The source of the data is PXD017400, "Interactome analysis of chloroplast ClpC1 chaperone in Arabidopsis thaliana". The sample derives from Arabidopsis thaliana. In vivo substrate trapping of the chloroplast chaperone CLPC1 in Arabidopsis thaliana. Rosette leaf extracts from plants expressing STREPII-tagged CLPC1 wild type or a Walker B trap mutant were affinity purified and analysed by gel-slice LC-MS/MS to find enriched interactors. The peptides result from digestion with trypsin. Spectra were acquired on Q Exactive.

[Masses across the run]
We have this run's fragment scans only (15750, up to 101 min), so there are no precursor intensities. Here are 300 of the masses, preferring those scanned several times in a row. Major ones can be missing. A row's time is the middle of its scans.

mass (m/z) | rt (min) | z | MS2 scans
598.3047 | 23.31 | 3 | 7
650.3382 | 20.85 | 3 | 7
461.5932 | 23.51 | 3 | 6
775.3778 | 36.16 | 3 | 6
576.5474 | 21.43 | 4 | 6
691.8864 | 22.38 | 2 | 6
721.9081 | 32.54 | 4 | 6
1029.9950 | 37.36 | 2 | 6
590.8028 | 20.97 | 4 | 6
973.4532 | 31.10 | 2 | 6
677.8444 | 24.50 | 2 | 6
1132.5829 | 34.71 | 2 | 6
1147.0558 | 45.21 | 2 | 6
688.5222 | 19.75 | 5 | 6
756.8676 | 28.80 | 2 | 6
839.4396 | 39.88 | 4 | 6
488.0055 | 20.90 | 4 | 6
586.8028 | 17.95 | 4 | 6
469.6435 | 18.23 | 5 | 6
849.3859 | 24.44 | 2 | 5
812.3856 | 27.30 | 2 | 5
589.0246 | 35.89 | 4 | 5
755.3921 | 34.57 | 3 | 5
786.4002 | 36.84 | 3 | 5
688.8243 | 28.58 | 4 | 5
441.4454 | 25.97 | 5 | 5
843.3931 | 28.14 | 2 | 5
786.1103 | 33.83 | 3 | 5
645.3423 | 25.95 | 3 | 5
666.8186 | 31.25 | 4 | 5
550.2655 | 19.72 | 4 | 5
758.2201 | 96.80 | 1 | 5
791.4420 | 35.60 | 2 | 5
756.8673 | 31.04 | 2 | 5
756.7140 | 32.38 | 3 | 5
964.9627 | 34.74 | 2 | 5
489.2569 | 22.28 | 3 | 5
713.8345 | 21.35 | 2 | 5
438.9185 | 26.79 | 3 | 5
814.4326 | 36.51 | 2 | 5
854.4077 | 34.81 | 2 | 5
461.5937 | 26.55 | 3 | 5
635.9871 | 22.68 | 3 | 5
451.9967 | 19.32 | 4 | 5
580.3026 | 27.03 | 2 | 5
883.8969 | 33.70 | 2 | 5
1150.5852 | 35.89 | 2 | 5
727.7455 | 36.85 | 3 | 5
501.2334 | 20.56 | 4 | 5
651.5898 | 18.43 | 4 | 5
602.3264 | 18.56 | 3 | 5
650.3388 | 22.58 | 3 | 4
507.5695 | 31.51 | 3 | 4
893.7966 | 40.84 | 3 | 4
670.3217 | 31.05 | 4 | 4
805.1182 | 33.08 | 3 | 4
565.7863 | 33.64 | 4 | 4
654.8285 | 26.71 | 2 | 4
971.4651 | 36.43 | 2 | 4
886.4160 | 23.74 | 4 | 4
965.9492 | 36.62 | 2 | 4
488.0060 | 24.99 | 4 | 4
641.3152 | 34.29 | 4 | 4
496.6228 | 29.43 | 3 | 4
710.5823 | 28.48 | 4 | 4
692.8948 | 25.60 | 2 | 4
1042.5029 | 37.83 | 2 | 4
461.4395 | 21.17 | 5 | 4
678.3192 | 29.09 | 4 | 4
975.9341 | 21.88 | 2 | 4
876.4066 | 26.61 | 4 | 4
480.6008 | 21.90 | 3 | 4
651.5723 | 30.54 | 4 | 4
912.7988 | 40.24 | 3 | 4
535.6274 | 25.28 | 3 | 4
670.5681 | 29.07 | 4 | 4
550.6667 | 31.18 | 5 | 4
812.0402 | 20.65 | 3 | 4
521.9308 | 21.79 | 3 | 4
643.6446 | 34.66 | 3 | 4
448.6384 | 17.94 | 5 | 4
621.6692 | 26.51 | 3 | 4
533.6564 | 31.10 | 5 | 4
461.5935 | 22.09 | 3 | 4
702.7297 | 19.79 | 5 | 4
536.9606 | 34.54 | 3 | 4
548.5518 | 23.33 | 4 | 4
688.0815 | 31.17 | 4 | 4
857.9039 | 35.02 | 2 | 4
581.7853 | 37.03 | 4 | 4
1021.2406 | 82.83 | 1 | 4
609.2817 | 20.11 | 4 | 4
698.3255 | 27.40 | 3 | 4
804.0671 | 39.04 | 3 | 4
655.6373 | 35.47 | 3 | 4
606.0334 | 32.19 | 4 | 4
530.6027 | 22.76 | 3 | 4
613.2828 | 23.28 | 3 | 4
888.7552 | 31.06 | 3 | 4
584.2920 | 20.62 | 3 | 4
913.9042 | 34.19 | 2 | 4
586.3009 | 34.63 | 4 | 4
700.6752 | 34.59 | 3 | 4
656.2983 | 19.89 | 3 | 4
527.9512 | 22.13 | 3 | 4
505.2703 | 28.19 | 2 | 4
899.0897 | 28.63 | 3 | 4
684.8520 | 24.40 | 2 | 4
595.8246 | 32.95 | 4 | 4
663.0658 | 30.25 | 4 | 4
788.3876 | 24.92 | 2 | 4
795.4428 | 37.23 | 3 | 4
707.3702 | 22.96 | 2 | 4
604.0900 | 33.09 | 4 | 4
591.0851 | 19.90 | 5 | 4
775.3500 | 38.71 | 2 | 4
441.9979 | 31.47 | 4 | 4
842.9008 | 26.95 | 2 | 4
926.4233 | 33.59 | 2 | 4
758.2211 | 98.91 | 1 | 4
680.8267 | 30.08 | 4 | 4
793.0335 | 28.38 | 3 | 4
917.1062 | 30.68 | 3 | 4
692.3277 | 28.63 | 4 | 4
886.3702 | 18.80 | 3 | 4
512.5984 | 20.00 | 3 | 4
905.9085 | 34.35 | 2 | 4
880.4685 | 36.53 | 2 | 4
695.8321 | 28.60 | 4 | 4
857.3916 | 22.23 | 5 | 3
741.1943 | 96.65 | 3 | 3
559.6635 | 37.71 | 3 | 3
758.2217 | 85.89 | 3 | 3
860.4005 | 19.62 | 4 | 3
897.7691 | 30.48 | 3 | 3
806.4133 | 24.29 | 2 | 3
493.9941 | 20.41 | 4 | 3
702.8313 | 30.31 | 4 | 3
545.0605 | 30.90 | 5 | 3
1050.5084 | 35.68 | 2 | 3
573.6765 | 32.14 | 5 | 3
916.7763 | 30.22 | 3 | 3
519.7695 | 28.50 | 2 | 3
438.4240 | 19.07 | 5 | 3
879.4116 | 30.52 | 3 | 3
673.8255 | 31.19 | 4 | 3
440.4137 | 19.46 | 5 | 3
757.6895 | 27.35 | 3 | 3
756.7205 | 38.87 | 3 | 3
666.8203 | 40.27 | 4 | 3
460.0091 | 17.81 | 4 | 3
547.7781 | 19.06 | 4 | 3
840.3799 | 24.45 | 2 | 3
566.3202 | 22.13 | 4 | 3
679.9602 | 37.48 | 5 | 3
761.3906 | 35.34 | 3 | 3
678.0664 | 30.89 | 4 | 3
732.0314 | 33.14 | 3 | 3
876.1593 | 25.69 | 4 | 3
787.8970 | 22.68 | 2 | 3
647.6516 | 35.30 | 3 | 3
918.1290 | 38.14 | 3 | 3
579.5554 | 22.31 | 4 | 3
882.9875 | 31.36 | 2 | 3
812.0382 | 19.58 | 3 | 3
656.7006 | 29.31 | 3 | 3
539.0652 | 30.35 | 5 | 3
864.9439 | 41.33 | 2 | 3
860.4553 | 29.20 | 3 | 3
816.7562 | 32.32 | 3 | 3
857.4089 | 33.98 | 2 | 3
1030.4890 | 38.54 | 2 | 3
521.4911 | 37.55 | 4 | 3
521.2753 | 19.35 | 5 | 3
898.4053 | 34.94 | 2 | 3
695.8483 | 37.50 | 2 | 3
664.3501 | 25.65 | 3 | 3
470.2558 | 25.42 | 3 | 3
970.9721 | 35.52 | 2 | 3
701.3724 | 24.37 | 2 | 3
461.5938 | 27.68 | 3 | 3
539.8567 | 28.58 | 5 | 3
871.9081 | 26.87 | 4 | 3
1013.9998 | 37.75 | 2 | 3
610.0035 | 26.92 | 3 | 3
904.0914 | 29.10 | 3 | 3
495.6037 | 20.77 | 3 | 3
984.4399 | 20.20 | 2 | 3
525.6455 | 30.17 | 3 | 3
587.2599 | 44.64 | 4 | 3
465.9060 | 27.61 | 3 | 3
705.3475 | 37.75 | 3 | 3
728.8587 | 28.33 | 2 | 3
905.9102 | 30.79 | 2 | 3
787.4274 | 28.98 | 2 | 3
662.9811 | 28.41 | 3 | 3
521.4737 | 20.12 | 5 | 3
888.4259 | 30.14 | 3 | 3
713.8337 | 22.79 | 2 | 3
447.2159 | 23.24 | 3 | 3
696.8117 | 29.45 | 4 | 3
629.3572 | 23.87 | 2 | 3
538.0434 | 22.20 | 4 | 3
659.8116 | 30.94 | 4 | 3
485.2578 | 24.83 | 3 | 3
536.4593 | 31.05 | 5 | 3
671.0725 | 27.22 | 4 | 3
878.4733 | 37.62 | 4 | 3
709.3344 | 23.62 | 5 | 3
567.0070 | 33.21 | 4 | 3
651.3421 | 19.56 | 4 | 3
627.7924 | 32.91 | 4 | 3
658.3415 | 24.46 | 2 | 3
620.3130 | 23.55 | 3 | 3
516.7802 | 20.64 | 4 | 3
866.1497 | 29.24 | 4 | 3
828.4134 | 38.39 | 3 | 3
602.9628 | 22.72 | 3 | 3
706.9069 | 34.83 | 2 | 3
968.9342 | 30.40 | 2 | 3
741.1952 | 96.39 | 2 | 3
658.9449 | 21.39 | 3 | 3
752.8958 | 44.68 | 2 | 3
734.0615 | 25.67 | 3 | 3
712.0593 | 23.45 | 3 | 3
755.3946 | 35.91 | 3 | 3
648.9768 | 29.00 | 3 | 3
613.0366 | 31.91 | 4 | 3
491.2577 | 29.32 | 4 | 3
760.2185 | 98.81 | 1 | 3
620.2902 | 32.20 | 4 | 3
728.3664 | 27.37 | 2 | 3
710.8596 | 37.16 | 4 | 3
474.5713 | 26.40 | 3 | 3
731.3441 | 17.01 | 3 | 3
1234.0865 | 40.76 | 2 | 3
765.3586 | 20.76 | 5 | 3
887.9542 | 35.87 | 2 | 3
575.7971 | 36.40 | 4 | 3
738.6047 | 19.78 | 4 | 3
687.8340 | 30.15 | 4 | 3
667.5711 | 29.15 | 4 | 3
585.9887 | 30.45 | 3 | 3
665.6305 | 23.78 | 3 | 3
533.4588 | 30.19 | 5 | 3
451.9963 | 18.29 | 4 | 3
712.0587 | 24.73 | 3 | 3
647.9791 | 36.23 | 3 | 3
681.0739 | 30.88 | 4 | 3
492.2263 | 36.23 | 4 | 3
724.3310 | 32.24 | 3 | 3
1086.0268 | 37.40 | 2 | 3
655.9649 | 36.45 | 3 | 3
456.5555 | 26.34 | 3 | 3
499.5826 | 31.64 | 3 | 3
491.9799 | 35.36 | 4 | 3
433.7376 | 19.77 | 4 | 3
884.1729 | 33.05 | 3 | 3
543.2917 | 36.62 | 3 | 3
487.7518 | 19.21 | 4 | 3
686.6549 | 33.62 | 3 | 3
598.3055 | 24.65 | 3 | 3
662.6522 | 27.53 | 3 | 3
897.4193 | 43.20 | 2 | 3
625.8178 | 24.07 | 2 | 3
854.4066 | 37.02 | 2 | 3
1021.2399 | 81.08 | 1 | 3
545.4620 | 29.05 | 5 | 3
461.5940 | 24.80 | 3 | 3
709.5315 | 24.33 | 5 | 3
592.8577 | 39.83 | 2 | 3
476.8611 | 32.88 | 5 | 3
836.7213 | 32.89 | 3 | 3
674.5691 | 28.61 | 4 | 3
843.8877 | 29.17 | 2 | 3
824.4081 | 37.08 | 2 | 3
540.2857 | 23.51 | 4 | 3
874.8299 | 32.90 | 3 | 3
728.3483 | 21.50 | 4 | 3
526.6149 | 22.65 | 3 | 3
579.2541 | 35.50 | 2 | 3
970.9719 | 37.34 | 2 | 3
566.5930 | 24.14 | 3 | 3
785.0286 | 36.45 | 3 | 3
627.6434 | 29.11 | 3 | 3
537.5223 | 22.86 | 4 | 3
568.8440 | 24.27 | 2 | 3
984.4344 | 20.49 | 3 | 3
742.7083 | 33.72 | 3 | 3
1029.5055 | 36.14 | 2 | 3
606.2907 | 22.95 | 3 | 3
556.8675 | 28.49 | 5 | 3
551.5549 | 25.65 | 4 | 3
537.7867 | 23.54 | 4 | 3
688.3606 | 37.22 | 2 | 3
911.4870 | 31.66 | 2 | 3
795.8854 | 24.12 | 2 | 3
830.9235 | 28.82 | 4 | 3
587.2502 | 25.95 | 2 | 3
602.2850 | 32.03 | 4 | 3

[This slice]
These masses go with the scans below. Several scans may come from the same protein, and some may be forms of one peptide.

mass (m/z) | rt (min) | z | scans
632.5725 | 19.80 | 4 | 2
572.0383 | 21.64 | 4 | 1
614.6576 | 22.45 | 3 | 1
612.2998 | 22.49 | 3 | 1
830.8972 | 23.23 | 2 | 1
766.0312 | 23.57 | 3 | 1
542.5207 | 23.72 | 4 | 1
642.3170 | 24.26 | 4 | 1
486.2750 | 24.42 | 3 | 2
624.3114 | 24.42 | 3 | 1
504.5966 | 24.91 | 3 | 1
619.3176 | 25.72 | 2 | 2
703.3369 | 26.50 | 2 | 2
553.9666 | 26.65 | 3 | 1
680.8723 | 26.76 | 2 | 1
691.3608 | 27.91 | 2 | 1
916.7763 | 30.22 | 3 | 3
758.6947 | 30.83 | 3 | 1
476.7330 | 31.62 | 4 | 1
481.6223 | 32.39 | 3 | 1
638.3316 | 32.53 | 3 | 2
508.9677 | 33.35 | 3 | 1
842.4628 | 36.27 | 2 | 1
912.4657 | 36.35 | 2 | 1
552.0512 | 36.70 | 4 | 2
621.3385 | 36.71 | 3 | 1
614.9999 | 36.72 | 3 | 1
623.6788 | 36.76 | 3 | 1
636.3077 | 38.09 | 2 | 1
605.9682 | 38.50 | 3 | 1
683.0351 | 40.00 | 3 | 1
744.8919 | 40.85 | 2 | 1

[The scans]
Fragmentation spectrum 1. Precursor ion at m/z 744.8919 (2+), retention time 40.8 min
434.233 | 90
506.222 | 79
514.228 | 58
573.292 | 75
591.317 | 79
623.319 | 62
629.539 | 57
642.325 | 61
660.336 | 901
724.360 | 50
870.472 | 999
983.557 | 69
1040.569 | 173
Rank 1: AETFGIPIPEWTK, probability 90%
From: Ubiquitin-activating enzyme E1 1 (UBA1, P93028)
Peak annotations:
870.472,y7
660.336,y5
1040.569,y9
434.233,y3
506.222,b5
983.557,y8
623.319,int(PIPEW)
642.325,y5-H2O
514.228,int(PEWT)
724.360,int(PIPEWT)

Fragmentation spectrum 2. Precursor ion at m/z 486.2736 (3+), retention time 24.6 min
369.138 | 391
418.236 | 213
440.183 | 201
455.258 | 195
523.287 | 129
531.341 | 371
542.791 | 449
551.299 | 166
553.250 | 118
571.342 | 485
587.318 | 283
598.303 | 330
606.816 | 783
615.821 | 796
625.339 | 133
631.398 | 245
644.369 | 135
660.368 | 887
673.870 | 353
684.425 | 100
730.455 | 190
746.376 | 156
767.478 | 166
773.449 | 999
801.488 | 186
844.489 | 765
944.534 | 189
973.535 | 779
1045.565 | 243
Rank 1: LIEQEAIELKDR, probability 99%
From: DNA gyrase subunit A, chloroplastic/mitochondrial (GYRA, Q9CAF6)
Peak annotations:
773.449,y6
660.368,y5
615.821,y10^2
606.816,y10-H2O^2
973.535,y8
844.489,y7
542.791,y9-NH3^2
551.299,y9^2

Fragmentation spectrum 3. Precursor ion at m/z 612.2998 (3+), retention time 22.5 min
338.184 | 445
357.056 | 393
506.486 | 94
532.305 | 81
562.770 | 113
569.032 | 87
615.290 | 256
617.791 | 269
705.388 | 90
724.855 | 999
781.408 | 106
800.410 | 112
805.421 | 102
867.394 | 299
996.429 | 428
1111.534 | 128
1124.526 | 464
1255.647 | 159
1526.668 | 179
Rank 1: TGDLPVQKEGEEVDYR, probability 90%
From: 4-hydroxy-3-methylbut-2-en-1-yl diphosphate synthase (ferredoxin), chloroplastic (ISPG, F4K0E8)
Peak annotations:
724.855,y12^2
1124.526,y9
338.184,y2
996.429,y8
867.394,y7
617.791,y10-H2O^2
562.770,y9^2
781.408,y13^2

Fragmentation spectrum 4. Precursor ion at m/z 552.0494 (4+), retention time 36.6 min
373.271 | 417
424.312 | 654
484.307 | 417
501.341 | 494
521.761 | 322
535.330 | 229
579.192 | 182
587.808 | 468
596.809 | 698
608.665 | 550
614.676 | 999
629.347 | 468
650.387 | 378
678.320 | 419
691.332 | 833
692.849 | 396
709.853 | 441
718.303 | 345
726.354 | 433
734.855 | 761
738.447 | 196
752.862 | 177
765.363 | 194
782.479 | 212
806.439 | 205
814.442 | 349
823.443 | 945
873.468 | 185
Rank 1: no confident match

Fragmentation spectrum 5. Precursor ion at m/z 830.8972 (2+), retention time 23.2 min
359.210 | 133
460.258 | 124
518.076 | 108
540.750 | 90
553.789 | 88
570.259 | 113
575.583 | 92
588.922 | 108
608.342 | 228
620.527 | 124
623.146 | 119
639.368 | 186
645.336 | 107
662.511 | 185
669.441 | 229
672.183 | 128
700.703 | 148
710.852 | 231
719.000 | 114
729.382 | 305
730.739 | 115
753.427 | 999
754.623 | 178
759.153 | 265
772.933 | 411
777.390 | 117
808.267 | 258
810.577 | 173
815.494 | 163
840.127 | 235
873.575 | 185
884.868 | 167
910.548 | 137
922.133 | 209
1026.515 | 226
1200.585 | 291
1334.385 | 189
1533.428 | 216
Rank 1: SLMESSGSEPPVTPSR, probability 90%
From: Protein LIGHT-DEPENDENT SHORT HYPOCOTYLS 10 (LSH10, Q9S7R3)
Peak annotations:
753.427,y7
1200.585,y12
1026.515,y10
359.210,y3
460.258,y4

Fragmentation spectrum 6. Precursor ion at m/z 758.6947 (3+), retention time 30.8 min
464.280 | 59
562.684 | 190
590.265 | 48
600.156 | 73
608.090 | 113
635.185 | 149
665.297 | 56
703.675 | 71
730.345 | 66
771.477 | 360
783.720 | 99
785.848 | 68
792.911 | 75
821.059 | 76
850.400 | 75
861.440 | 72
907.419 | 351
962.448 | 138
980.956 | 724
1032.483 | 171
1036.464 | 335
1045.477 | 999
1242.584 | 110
Rank 1: AIEFDDYC(+57.02)HSHQPPIAFVK, probability 90%
From: Ubiquitin-activating enzyme E1 1 (UBA1, P93028)
Peak annotations:
1045.477,y17^2
980.956,y16^2
771.477,y7
907.419,y15^2
1036.464,y17-H2O^2

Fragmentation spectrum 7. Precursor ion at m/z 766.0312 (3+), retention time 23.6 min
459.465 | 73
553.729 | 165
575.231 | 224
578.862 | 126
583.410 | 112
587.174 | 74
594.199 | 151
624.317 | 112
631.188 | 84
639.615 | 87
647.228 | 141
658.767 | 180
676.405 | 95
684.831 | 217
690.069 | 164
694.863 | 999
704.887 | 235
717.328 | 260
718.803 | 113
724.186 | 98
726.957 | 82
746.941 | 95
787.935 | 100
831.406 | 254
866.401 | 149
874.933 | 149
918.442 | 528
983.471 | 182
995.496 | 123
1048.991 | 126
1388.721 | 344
Rank 1: SLMESSGSEPPVTPSRYESQK, probability 60%
From: Protein LIGHT-DEPENDENT SHORT HYPOCOTYLS 10 (LSH10, Q9S7R3), if the peptide is right
Peak annotations:
694.863,y12^2
918.442,y17^2
1388.721,y12
831.406,y15^2
874.933,y16^2

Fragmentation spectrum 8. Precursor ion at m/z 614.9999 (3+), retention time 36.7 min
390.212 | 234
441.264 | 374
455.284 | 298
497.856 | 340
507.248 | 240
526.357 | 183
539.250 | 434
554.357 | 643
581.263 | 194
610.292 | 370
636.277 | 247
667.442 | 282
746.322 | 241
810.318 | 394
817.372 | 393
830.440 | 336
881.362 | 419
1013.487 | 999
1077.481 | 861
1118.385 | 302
Rank 1: IVVELIVPVAC(+71.04)EQGM(+15.99)R, probability 40%
From: Elongation factor Tu, chloroplastic (TUFA, P17745), if the peptide is right
Peak annotations:
1013.487,y9-CH4SO
1077.481,y9
554.357,b5
539.250,y9^2
881.362,y7
810.318,y6
441.264,b4
455.284,int(VELI)
667.442,b6
636.277,y5
746.322,y6-CH4SO
507.248,y9-CH4SO^2
526.357,a5

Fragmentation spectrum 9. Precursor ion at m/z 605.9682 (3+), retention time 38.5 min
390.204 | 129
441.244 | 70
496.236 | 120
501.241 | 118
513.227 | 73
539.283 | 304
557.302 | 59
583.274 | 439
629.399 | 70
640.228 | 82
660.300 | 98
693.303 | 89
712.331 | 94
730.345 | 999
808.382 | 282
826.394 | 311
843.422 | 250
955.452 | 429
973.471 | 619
Rank 1: EALKDPGDFLFSDFSK, probability 90%
From: Ubiquitin-activating enzyme E1 1 (UBA1, P93028)
Peak annotations:
730.345,y6
973.471,b9
583.274,y5
955.452,b9-H2O
826.394,b8
539.283,b5-H2O
808.382,b8-H2O
843.422,y7
496.236,y4
712.331,y6-H2O
557.302,b5

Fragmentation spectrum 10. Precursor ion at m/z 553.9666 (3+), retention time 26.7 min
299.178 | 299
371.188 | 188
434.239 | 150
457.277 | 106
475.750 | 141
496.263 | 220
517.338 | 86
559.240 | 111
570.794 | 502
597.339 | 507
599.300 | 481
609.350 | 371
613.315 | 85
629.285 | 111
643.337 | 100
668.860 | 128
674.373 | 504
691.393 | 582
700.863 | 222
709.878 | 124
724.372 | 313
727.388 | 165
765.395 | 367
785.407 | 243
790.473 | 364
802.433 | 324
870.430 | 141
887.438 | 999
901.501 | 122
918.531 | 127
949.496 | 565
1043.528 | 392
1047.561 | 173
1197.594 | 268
Rank 1: IQELEEQVSSLEKK, probability 99%
From: Early endosome antigen (PICC, F4ISU2)
Peak annotations:
691.393,y6
674.373,y6-NH3
765.395,y13-NH3^2
790.473,y7
700.863,y12-H2O^2
371.188,b3
1047.561,y9
870.430,b7
918.531,y8
709.878,y12^2
901.501,y8-NH3
517.338,y4
613.315,b5
Looks chimeric with: YGAGIGPGVYDIHSPR/3 at m/z 553.61, with y4 496.263, y5 609.350, y7 887.438, y9 1043.528

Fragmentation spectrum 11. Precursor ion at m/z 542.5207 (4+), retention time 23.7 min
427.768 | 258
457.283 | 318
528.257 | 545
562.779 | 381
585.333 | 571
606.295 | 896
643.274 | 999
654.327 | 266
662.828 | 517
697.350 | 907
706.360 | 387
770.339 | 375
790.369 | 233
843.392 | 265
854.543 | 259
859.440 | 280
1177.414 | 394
Rank 1: RM(+15.99)ELEALHQSLSIDSEHR, probability 90%
From: Early endosome antigen (PICC, F4ISU2)
Peak annotations:
643.274,y5
697.350,b12-H2O^2
606.295,b10^2
528.257,y4
662.828,b11^2
706.360,b12^2
562.779,b9^2
859.440,b7
654.327,b11-NH3^2
843.392,y7

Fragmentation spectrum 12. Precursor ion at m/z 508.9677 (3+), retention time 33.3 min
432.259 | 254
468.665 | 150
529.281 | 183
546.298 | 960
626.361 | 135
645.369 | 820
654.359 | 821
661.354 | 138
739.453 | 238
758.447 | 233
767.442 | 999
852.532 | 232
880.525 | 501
Rank 1: TRPLGELLVNSLGR, probability 90%
From: Bifunctional fucokinase/GDP-fucose pyrophosphorylase (FKGP, Q9LNJ9)
Peak annotations:
767.442,b7
546.298,y5
654.359,b6
645.369,y6
880.525,b8
432.259,y4
758.447,y7
852.532,a8
626.361,a6

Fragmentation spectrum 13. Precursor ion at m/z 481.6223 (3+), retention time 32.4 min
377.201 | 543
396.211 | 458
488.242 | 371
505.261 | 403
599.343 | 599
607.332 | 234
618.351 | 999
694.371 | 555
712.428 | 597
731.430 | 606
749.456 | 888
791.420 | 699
Rank 1: LKDLELLLQTEK, probability 90%
From: Early endosome antigen (PICC, F4ISU2)
Peak annotations:
618.351,y5
731.430,y6
599.343,b5
712.428,b6
377.201,y3
505.261,y4
488.242,y4-NH3

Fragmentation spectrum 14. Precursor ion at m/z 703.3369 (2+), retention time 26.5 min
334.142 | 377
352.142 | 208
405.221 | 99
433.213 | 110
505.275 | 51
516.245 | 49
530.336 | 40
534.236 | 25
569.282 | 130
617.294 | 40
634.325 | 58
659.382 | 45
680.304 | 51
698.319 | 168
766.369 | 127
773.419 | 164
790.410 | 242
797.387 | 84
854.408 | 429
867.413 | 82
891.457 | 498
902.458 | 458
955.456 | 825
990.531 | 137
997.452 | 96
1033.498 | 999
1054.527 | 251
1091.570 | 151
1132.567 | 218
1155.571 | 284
Rank 1: SYTVTGVEM(+15.99)FQK, probability 99%
From: Elongation factor Tu, chloroplastic (TUFA, P17745)
Peak annotations:
955.456,y8
891.457,y8-CH4SO
854.408,y7
334.142,b3-H2O
1155.571,y10
1054.527,y9
790.410,y7-CH4SO
698.319,y5
1091.570,y10-CH4SO
990.531,y9-CH4SO
433.213,b4-H2O
797.387,y6
680.304,y5-H2O
505.275,y4-CH4SO

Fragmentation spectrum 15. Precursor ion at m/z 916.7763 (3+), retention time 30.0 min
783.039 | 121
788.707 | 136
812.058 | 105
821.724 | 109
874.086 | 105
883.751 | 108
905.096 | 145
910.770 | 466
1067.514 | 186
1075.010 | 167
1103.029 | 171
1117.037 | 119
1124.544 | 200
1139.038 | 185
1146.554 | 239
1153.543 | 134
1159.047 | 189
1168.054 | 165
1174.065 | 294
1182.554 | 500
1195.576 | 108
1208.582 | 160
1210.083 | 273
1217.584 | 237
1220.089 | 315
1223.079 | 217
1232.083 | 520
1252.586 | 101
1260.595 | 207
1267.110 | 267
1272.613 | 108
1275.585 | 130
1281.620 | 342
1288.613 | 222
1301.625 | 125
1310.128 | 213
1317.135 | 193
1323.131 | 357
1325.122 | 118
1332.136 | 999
Rank 1: none found

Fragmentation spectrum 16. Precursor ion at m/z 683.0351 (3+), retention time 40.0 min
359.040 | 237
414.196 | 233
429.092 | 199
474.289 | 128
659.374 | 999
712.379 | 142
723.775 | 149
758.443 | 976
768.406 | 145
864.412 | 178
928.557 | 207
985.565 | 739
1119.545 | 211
Rank 1: AVLNPMAAM(+15.99)FGGIVGQEVVK, probability 75%; AVLNPM(+15.99)AAMFGGIVGQEVVK, probability 15%
Positional isomers that this scan does not fully resolve.
From: Ubiquitin-activating enzyme E1 1 (UBA1, P93028) (or a close relative)
Peak annotations under the best match:
659.374,y6
758.443,y7
985.565,y10
414.196,int(VGQE)
1119.545,b11
928.557,y9
768.406,b8
474.289,y4

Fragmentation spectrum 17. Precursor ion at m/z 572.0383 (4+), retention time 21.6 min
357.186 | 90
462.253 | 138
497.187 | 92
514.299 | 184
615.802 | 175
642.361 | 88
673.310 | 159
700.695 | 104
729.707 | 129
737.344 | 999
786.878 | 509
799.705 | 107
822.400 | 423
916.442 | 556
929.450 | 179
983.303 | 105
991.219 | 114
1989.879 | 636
Rank 1: SEVLNVAVGADGEKPKEEEER, probability 90%
From: SWI/SNF complex subunit SWI3D (SWI3D, Q8VY05)
Peak annotations:
737.344,y13^2
916.442,y7
786.878,y14^2
822.400,y15^2
615.802,y10^2
673.310,y11^2

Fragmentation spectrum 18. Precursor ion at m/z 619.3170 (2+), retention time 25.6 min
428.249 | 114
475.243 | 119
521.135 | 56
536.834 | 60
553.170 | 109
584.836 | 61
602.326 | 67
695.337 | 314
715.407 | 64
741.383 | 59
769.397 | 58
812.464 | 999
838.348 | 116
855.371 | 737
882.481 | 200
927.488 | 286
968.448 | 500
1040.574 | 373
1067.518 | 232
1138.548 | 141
Rank 1: VAVIC(+57.02)GYGDVGK, probability 99%
From: Adenosylhomocysteinase 1 (SAHH1, O23255) (or a close relative)
Peak annotations:
855.371,y8
968.448,y9
695.337,y7
1067.518,y10
1138.548,y11
475.243,y5
838.348,y8-NH3

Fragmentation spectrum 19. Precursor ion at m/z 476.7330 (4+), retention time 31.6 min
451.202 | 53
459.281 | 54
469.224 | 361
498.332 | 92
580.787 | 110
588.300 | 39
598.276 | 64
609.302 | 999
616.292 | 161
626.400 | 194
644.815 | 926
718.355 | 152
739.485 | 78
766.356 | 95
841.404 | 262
Rank 1: HSPFFAGYRPQFYMR, probability 99%
From: Elongation factor Tu, chloroplastic (TUFA, P17745)
Peak annotations:
609.302,y9^2
644.815,b11^2
469.224,b4
841.404,y6
616.292,b5
718.355,b12^2
580.787,b10^2
598.276,b5-H2O
451.202,b4-H2O
588.300,a5

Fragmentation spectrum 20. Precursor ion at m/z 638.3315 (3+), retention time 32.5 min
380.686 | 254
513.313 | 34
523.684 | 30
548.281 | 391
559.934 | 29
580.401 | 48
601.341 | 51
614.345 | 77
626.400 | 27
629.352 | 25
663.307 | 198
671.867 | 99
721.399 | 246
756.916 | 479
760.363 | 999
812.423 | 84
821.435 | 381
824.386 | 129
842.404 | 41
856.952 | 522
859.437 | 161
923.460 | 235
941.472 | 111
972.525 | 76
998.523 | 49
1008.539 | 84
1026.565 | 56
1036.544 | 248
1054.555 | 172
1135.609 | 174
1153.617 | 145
Rank 1: EAAEAVDRVIVPDFEPR, probability 99%
From: Ubiquitin-activating enzyme E1 1 (UBA1, P93028)
Peak annotations:
760.363,y6
856.952,y15^2
756.916,y13^2
548.281,y4
821.435,y14^2
380.686,y6^2
1036.544,b10-H2O
721.399,y12^2
923.460,b9-H2O
663.307,y5
1135.609,b11-H2O
1054.555,b10
859.437,y7
1153.617,b11
824.386,b8-H2O
941.472,b9
671.867,y11^2
812.423,y14-H2O^2
614.345,y10^2
972.525,y8
1026.565,a10
842.404,b8

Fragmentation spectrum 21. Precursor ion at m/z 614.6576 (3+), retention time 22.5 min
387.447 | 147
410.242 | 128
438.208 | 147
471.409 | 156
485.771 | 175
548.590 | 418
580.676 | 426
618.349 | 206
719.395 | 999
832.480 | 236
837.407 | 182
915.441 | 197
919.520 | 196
Rank 1: KKFTDESSSLTEQITK, probability 90%
From: DNA gyrase subunit A, chloroplastic/mitochondrial (GYRA, Q9CAF6)
Peak annotations:
719.395,y6
832.480,y7
618.349,y5
919.520,y8

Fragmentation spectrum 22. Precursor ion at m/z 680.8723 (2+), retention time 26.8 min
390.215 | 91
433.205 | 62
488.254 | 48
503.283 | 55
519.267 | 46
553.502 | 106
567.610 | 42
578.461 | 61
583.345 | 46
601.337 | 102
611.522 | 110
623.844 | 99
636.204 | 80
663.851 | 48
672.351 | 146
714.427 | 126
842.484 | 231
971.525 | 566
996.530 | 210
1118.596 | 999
Rank 1: NKFEQLLQQGR, probability 99%
From: Sucrose-phosphate synthase 4 (SPS4, F4JLK2)
Peak annotations:
1118.596,y9
971.525,y8
842.484,y7
672.351,precursor-NH3^2
714.427,y6
601.337,y5
623.844,y10^2
390.215,b3
488.254,y4

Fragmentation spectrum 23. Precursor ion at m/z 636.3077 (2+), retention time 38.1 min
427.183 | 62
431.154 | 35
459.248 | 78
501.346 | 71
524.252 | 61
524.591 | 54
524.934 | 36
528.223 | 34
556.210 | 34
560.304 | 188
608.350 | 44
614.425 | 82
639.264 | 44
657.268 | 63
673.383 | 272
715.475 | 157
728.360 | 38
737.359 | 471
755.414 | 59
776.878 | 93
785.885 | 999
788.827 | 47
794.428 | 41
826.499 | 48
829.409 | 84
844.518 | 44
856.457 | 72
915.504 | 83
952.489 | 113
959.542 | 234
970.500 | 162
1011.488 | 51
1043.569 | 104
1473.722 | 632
Rank 1: DWNTFGQYLK, probability 90%
From: Protein LIGHT-DEPENDENT SHORT HYPOCOTYLS 10 (LSH10, Q9S7R3)
Peak annotations:
970.500,y8
952.489,y8-H2O
856.457,y7
755.414,y6
608.350,y5

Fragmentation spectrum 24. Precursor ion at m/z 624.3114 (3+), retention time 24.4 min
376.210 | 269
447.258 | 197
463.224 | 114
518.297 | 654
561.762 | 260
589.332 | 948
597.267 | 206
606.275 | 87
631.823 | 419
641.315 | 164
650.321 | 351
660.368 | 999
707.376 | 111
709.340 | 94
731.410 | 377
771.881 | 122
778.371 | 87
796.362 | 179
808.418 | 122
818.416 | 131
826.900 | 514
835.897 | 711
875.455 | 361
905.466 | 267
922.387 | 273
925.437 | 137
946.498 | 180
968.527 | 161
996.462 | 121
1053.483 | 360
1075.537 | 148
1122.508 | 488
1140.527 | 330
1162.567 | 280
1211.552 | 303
Rank 1: SLEELHSEAGSAAAAATQK, probability 99%
From: Early endosome antigen (PICC, F4ISU2)
Peak annotations:
660.368,y7
589.332,y6
835.897,y17^2
518.297,y5
826.900,y17-H2O^2
1122.508,b11-H2O
731.410,y8
875.455,y10
1053.483,b10
650.321,y14^2
1140.527,b11
1211.552,b12
1162.567,y13
561.762,b11-H2O^2
597.267,b12-H2O^2
447.258,y4
946.498,y11
641.315,y14-H2O^2
1075.537,y12
925.437,b8
996.462,b9
463.224,b8^2
709.340,b6
606.275,b12^2
778.371,b7-H2O

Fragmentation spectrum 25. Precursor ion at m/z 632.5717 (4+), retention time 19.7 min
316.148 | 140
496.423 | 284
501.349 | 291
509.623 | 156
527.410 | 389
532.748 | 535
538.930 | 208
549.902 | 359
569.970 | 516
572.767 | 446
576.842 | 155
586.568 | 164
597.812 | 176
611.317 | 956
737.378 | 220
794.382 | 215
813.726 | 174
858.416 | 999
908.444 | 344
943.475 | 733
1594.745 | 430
Relative to scan 17, this peptide measures about 242.13 Da heavier. Moved by the same mass, divided by the ion's charge: that scan's y11^2 to 794.382 (y13^2 here), y13^2 to 858.416 (y15^2 here), y15^2 to 943.475 (y17^2 here).
Rank 1: SEVLNVAVGADGEKPKEEEERNK, probability 60%
From: SWI/SNF complex subunit SWI3D (SWI3D, Q8VY05), if the peptide is right
Peak annotations:
858.416,y15^2
943.475,y17^2
794.382,y13^2
316.148,b3

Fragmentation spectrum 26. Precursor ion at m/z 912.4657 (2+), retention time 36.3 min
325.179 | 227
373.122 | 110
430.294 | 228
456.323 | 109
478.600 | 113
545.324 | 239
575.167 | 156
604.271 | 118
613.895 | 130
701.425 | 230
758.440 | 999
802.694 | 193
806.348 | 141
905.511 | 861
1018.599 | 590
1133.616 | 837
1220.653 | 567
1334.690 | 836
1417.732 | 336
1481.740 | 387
Rank 1: LTQM(+15.99)NSDLFGGVDAIVK, probability 99%
From: Coatomer subunit alpha-1 (At1g62020, Q94A40)
Peak annotations:
758.440,y8
905.511,y9
1133.616,y11
1334.690,y13
1018.599,y10
1220.653,y12
1481.740,y14
1417.732,y14-CH4SO
545.324,y5
701.425,y7
806.348,b7
604.271,b5

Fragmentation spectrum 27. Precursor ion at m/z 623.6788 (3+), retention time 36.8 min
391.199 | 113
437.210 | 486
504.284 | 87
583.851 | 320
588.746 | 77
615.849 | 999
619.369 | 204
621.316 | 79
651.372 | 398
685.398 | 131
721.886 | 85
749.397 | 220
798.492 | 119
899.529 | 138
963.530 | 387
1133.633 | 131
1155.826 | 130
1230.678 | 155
Rank 1: EPLDIAPGITLM(+15.99)DALKR, probability 90%
From: Probable phosphoribosylformylglycinamidine synthase, chloroplastic/mitochondrial (At1g74260, Q9M8D3)
Peak annotations:
615.849,y11^2
651.372,y12^2
963.530,y8
583.851,y11-CH4SO^2
749.397,y6
619.369,y12-CH4SO^2
1230.678,y11
899.529,y8-CH4SO
1133.633,y10
685.398,y6-CH4SO
621.316,b6-H2O

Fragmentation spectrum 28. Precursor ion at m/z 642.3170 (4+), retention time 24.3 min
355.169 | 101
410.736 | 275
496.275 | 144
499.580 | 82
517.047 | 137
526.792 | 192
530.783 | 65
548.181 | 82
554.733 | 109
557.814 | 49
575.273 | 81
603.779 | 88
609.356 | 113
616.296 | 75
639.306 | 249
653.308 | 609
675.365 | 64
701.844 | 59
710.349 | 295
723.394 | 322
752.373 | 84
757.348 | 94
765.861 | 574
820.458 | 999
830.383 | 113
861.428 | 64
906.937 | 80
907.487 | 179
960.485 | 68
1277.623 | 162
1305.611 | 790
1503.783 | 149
Rank 1: SEENFKREDAVPQESPNISYVK, probability 90%
From: Sucrose-phosphate synthase 4 (SPS4, F4JLK2)
Peak annotations:
820.458,y7
1305.611,b11
653.308,b11^2
765.861,b13^2
723.394,y6
410.736,y7^2
907.487,y8
496.275,y4
830.383,b14^2
609.356,y5
757.348,b13-NH3^2
603.779,b10^2
701.844,b12^2

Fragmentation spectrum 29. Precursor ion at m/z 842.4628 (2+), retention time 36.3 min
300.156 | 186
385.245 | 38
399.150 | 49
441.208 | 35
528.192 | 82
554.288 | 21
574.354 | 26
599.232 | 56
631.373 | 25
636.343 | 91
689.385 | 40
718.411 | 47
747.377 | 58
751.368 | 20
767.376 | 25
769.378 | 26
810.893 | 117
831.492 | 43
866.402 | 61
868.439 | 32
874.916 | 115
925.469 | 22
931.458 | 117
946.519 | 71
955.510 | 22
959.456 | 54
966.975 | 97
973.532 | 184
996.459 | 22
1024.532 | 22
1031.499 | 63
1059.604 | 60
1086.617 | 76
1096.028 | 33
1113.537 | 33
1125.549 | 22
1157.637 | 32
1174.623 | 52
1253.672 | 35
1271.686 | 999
Rank 1: VAEIPDIDLSQVGVTK, probability 99%
From: Phosphoglucomutase, chloroplastic (PGMP, Q9SCY0)
Peak annotations:
1271.686,y12
300.156,b3
636.343,y12^2
946.519,y9
1059.604,y10
1174.623,y11
718.411,y7
831.492,y8
1253.672,y12-H2O
631.373,y6

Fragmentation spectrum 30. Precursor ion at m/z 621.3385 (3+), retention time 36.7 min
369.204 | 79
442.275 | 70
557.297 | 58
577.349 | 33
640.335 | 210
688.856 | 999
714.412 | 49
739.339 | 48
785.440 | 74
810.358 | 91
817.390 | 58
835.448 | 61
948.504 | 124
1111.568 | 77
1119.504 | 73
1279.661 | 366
Rank 1: SVSIVPPAYYAHLAAFR, probability 90%
From: Protein argonaute 1 (AGO1, O04379) (or a close relative)
Peak annotations:
688.856,y12^2
1279.661,y11
640.335,y11^2
948.504,y8
1111.568,y9
785.440,y7
835.448,b16-H2O^2
714.412,y6
577.349,y5

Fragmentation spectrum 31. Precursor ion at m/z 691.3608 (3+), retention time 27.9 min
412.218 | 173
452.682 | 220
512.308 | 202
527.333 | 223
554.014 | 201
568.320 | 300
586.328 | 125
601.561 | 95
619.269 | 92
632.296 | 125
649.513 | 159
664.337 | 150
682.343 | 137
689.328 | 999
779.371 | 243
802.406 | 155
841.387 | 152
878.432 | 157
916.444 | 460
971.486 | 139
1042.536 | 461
Rank 1: KSIVTNPC(+57.02)AALNIGSADSPR as its M+1 isotope, probability 90%
From: Protease Do-like 7 (DEGP7, Q8RY22)
Peak annotations:
689.328,y7
1042.536,b10
916.444,y9
512.308,b5-NH3
412.218,int(VTNP)
802.406,y8
971.486,b9
632.296,y6

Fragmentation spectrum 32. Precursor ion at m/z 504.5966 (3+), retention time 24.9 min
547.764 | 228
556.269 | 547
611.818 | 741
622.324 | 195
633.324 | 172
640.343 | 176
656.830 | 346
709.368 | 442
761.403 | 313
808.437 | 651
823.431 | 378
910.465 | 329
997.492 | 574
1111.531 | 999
Rank 1: SLSLNSSDYIEKR, probability 90%
From: Elongation factor-like 1 (At3g22980, A0A654F9U8)
Peak annotations:
1111.531,y9
997.492,y8
556.269,y9^2
823.431,y6
910.465,y7
547.764,y9-NH3^2

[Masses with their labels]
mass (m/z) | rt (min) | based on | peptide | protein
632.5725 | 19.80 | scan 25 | SEVLNVAVGADGEKPKEEEERNK (uncertain) | SWI3D, if the peptide is right
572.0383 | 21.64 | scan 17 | SEVLNVAVGADGEKPKEEEER | SWI3D
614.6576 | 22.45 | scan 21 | KKFTDESSSLTEQITK | GYRA
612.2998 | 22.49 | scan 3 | TGDLPVQKEGEEVDYR | ISPG
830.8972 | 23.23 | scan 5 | SLMESSGSEPPVTPSR | LSH10
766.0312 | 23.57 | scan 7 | SLMESSGSEPPVTPSRYESQK (uncertain) | LSH10, if the peptide is right
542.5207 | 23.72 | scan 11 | RM(+15.99)ELEALHQSLSIDSEHR | PICC
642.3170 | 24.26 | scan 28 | SEENFKREDAVPQESPNISYVK | SPS4
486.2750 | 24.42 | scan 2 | LIEQEAIELKDR | GYRA
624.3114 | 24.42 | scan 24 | SLEELHSEAGSAAAAATQK | PICC
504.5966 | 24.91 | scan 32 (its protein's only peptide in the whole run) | SLSLNSSDYIEKR | Elongation factor-like 1 (A0A654F9U8) (rests on one peptide)
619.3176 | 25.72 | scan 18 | VAVIC(+57.02)GYGDVGK | SAHH1 (or a close relative)
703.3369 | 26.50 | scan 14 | SYTVTGVEM(+15.99)FQK | TUFA
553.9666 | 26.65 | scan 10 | IQELEEQVSSLEKK | PICC
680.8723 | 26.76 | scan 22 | NKFEQLLQQGR | SPS4
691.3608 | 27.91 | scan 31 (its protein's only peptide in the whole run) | KSIVTNPC(+57.02)AALNIGSADSPR as its M+1 isotope | DEGP7 (rests on one peptide)
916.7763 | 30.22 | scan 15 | unlabelled | -
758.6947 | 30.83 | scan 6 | AIEFDDYC(+57.02)HSHQPPIAFVK | UBA1
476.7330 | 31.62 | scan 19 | HSPFFAGYRPQFYMR | TUFA
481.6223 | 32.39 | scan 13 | LKDLELLLQTEK | PICC
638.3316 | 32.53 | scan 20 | EAAEAVDRVIVPDFEPR | UBA1
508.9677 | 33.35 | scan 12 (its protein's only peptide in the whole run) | TRPLGELLVNSLGR | FKGP (rests on one peptide)
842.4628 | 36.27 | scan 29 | VAEIPDIDLSQVGVTK | PGMP
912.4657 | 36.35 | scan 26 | LTQM(+15.99)NSDLFGGVDAIVK | At1g62020
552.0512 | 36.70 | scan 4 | unlabelled | -
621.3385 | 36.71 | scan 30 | SVSIVPPAYYAHLAAFR | AGO1 (or a close relative)
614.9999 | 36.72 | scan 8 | IVVELIVPVAC(+71.04)EQGM(+15.99)R (only a guess) | TUFA, if the peptide is right
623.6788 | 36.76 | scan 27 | EPLDIAPGITLM(+15.99)DALKR | At1g74260
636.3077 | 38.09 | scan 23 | DWNTFGQYLK | LSH10
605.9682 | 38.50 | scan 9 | EALKDPGDFLFSDFSK | UBA1
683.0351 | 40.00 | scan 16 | AVLNPMAAM(+15.99)FGGIVGQEVVK (site uncertain) | UBA1 (or a close relative)
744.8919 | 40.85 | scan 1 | AETFGIPIPEWTK | UBA1

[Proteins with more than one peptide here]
- Scans 1, 6, 9, 16 and 20: 5 peptides of Ubiquitin-activating enzyme E1 1 (UBA1, P93028). These scans cover residues 195-213, 334-349, 418-437, 798-810 and 814-830 of its 1080 residues. 1 of the peptides could also come from a close relative.
- Scans 2 and 21: 2 peptides of DNA gyrase subunit A, chloroplastic/mitochondrial (GYRA, Q9CAF6). These scans cover residues 533-548 and 562-573 of its 950 residues.
- Scans 5 and 23: 2 peptides of Protein LIGHT-DEPENDENT SHORT HYPOCOTYLS 10 (LSH10, Q9S7R3). These scans cover residues 10-25 and 33-42 of its 177 residues. Scan 7 may belong here too.
- Scans 10, 11, 13 and 24: 4 peptides of Early endosome antigen (PICC, F4ISU2). These scans cover residues 456-474, 629-640, 643-656 and 790-807 of its 1333 residues.
- Scans 14 and 19: 2 peptides of Elongation factor Tu, chloroplastic (TUFA, P17745). These scans cover residues 330-341 and 397-411 of its 476 residues. Scan 8 may belong here too.
- Scans 22 and 28: 2 peptides of Sucrose-phosphate synthase 4 (SPS4, F4JLK2). These scans cover residues 365-375 and 1011-1032 of its 1050 residues.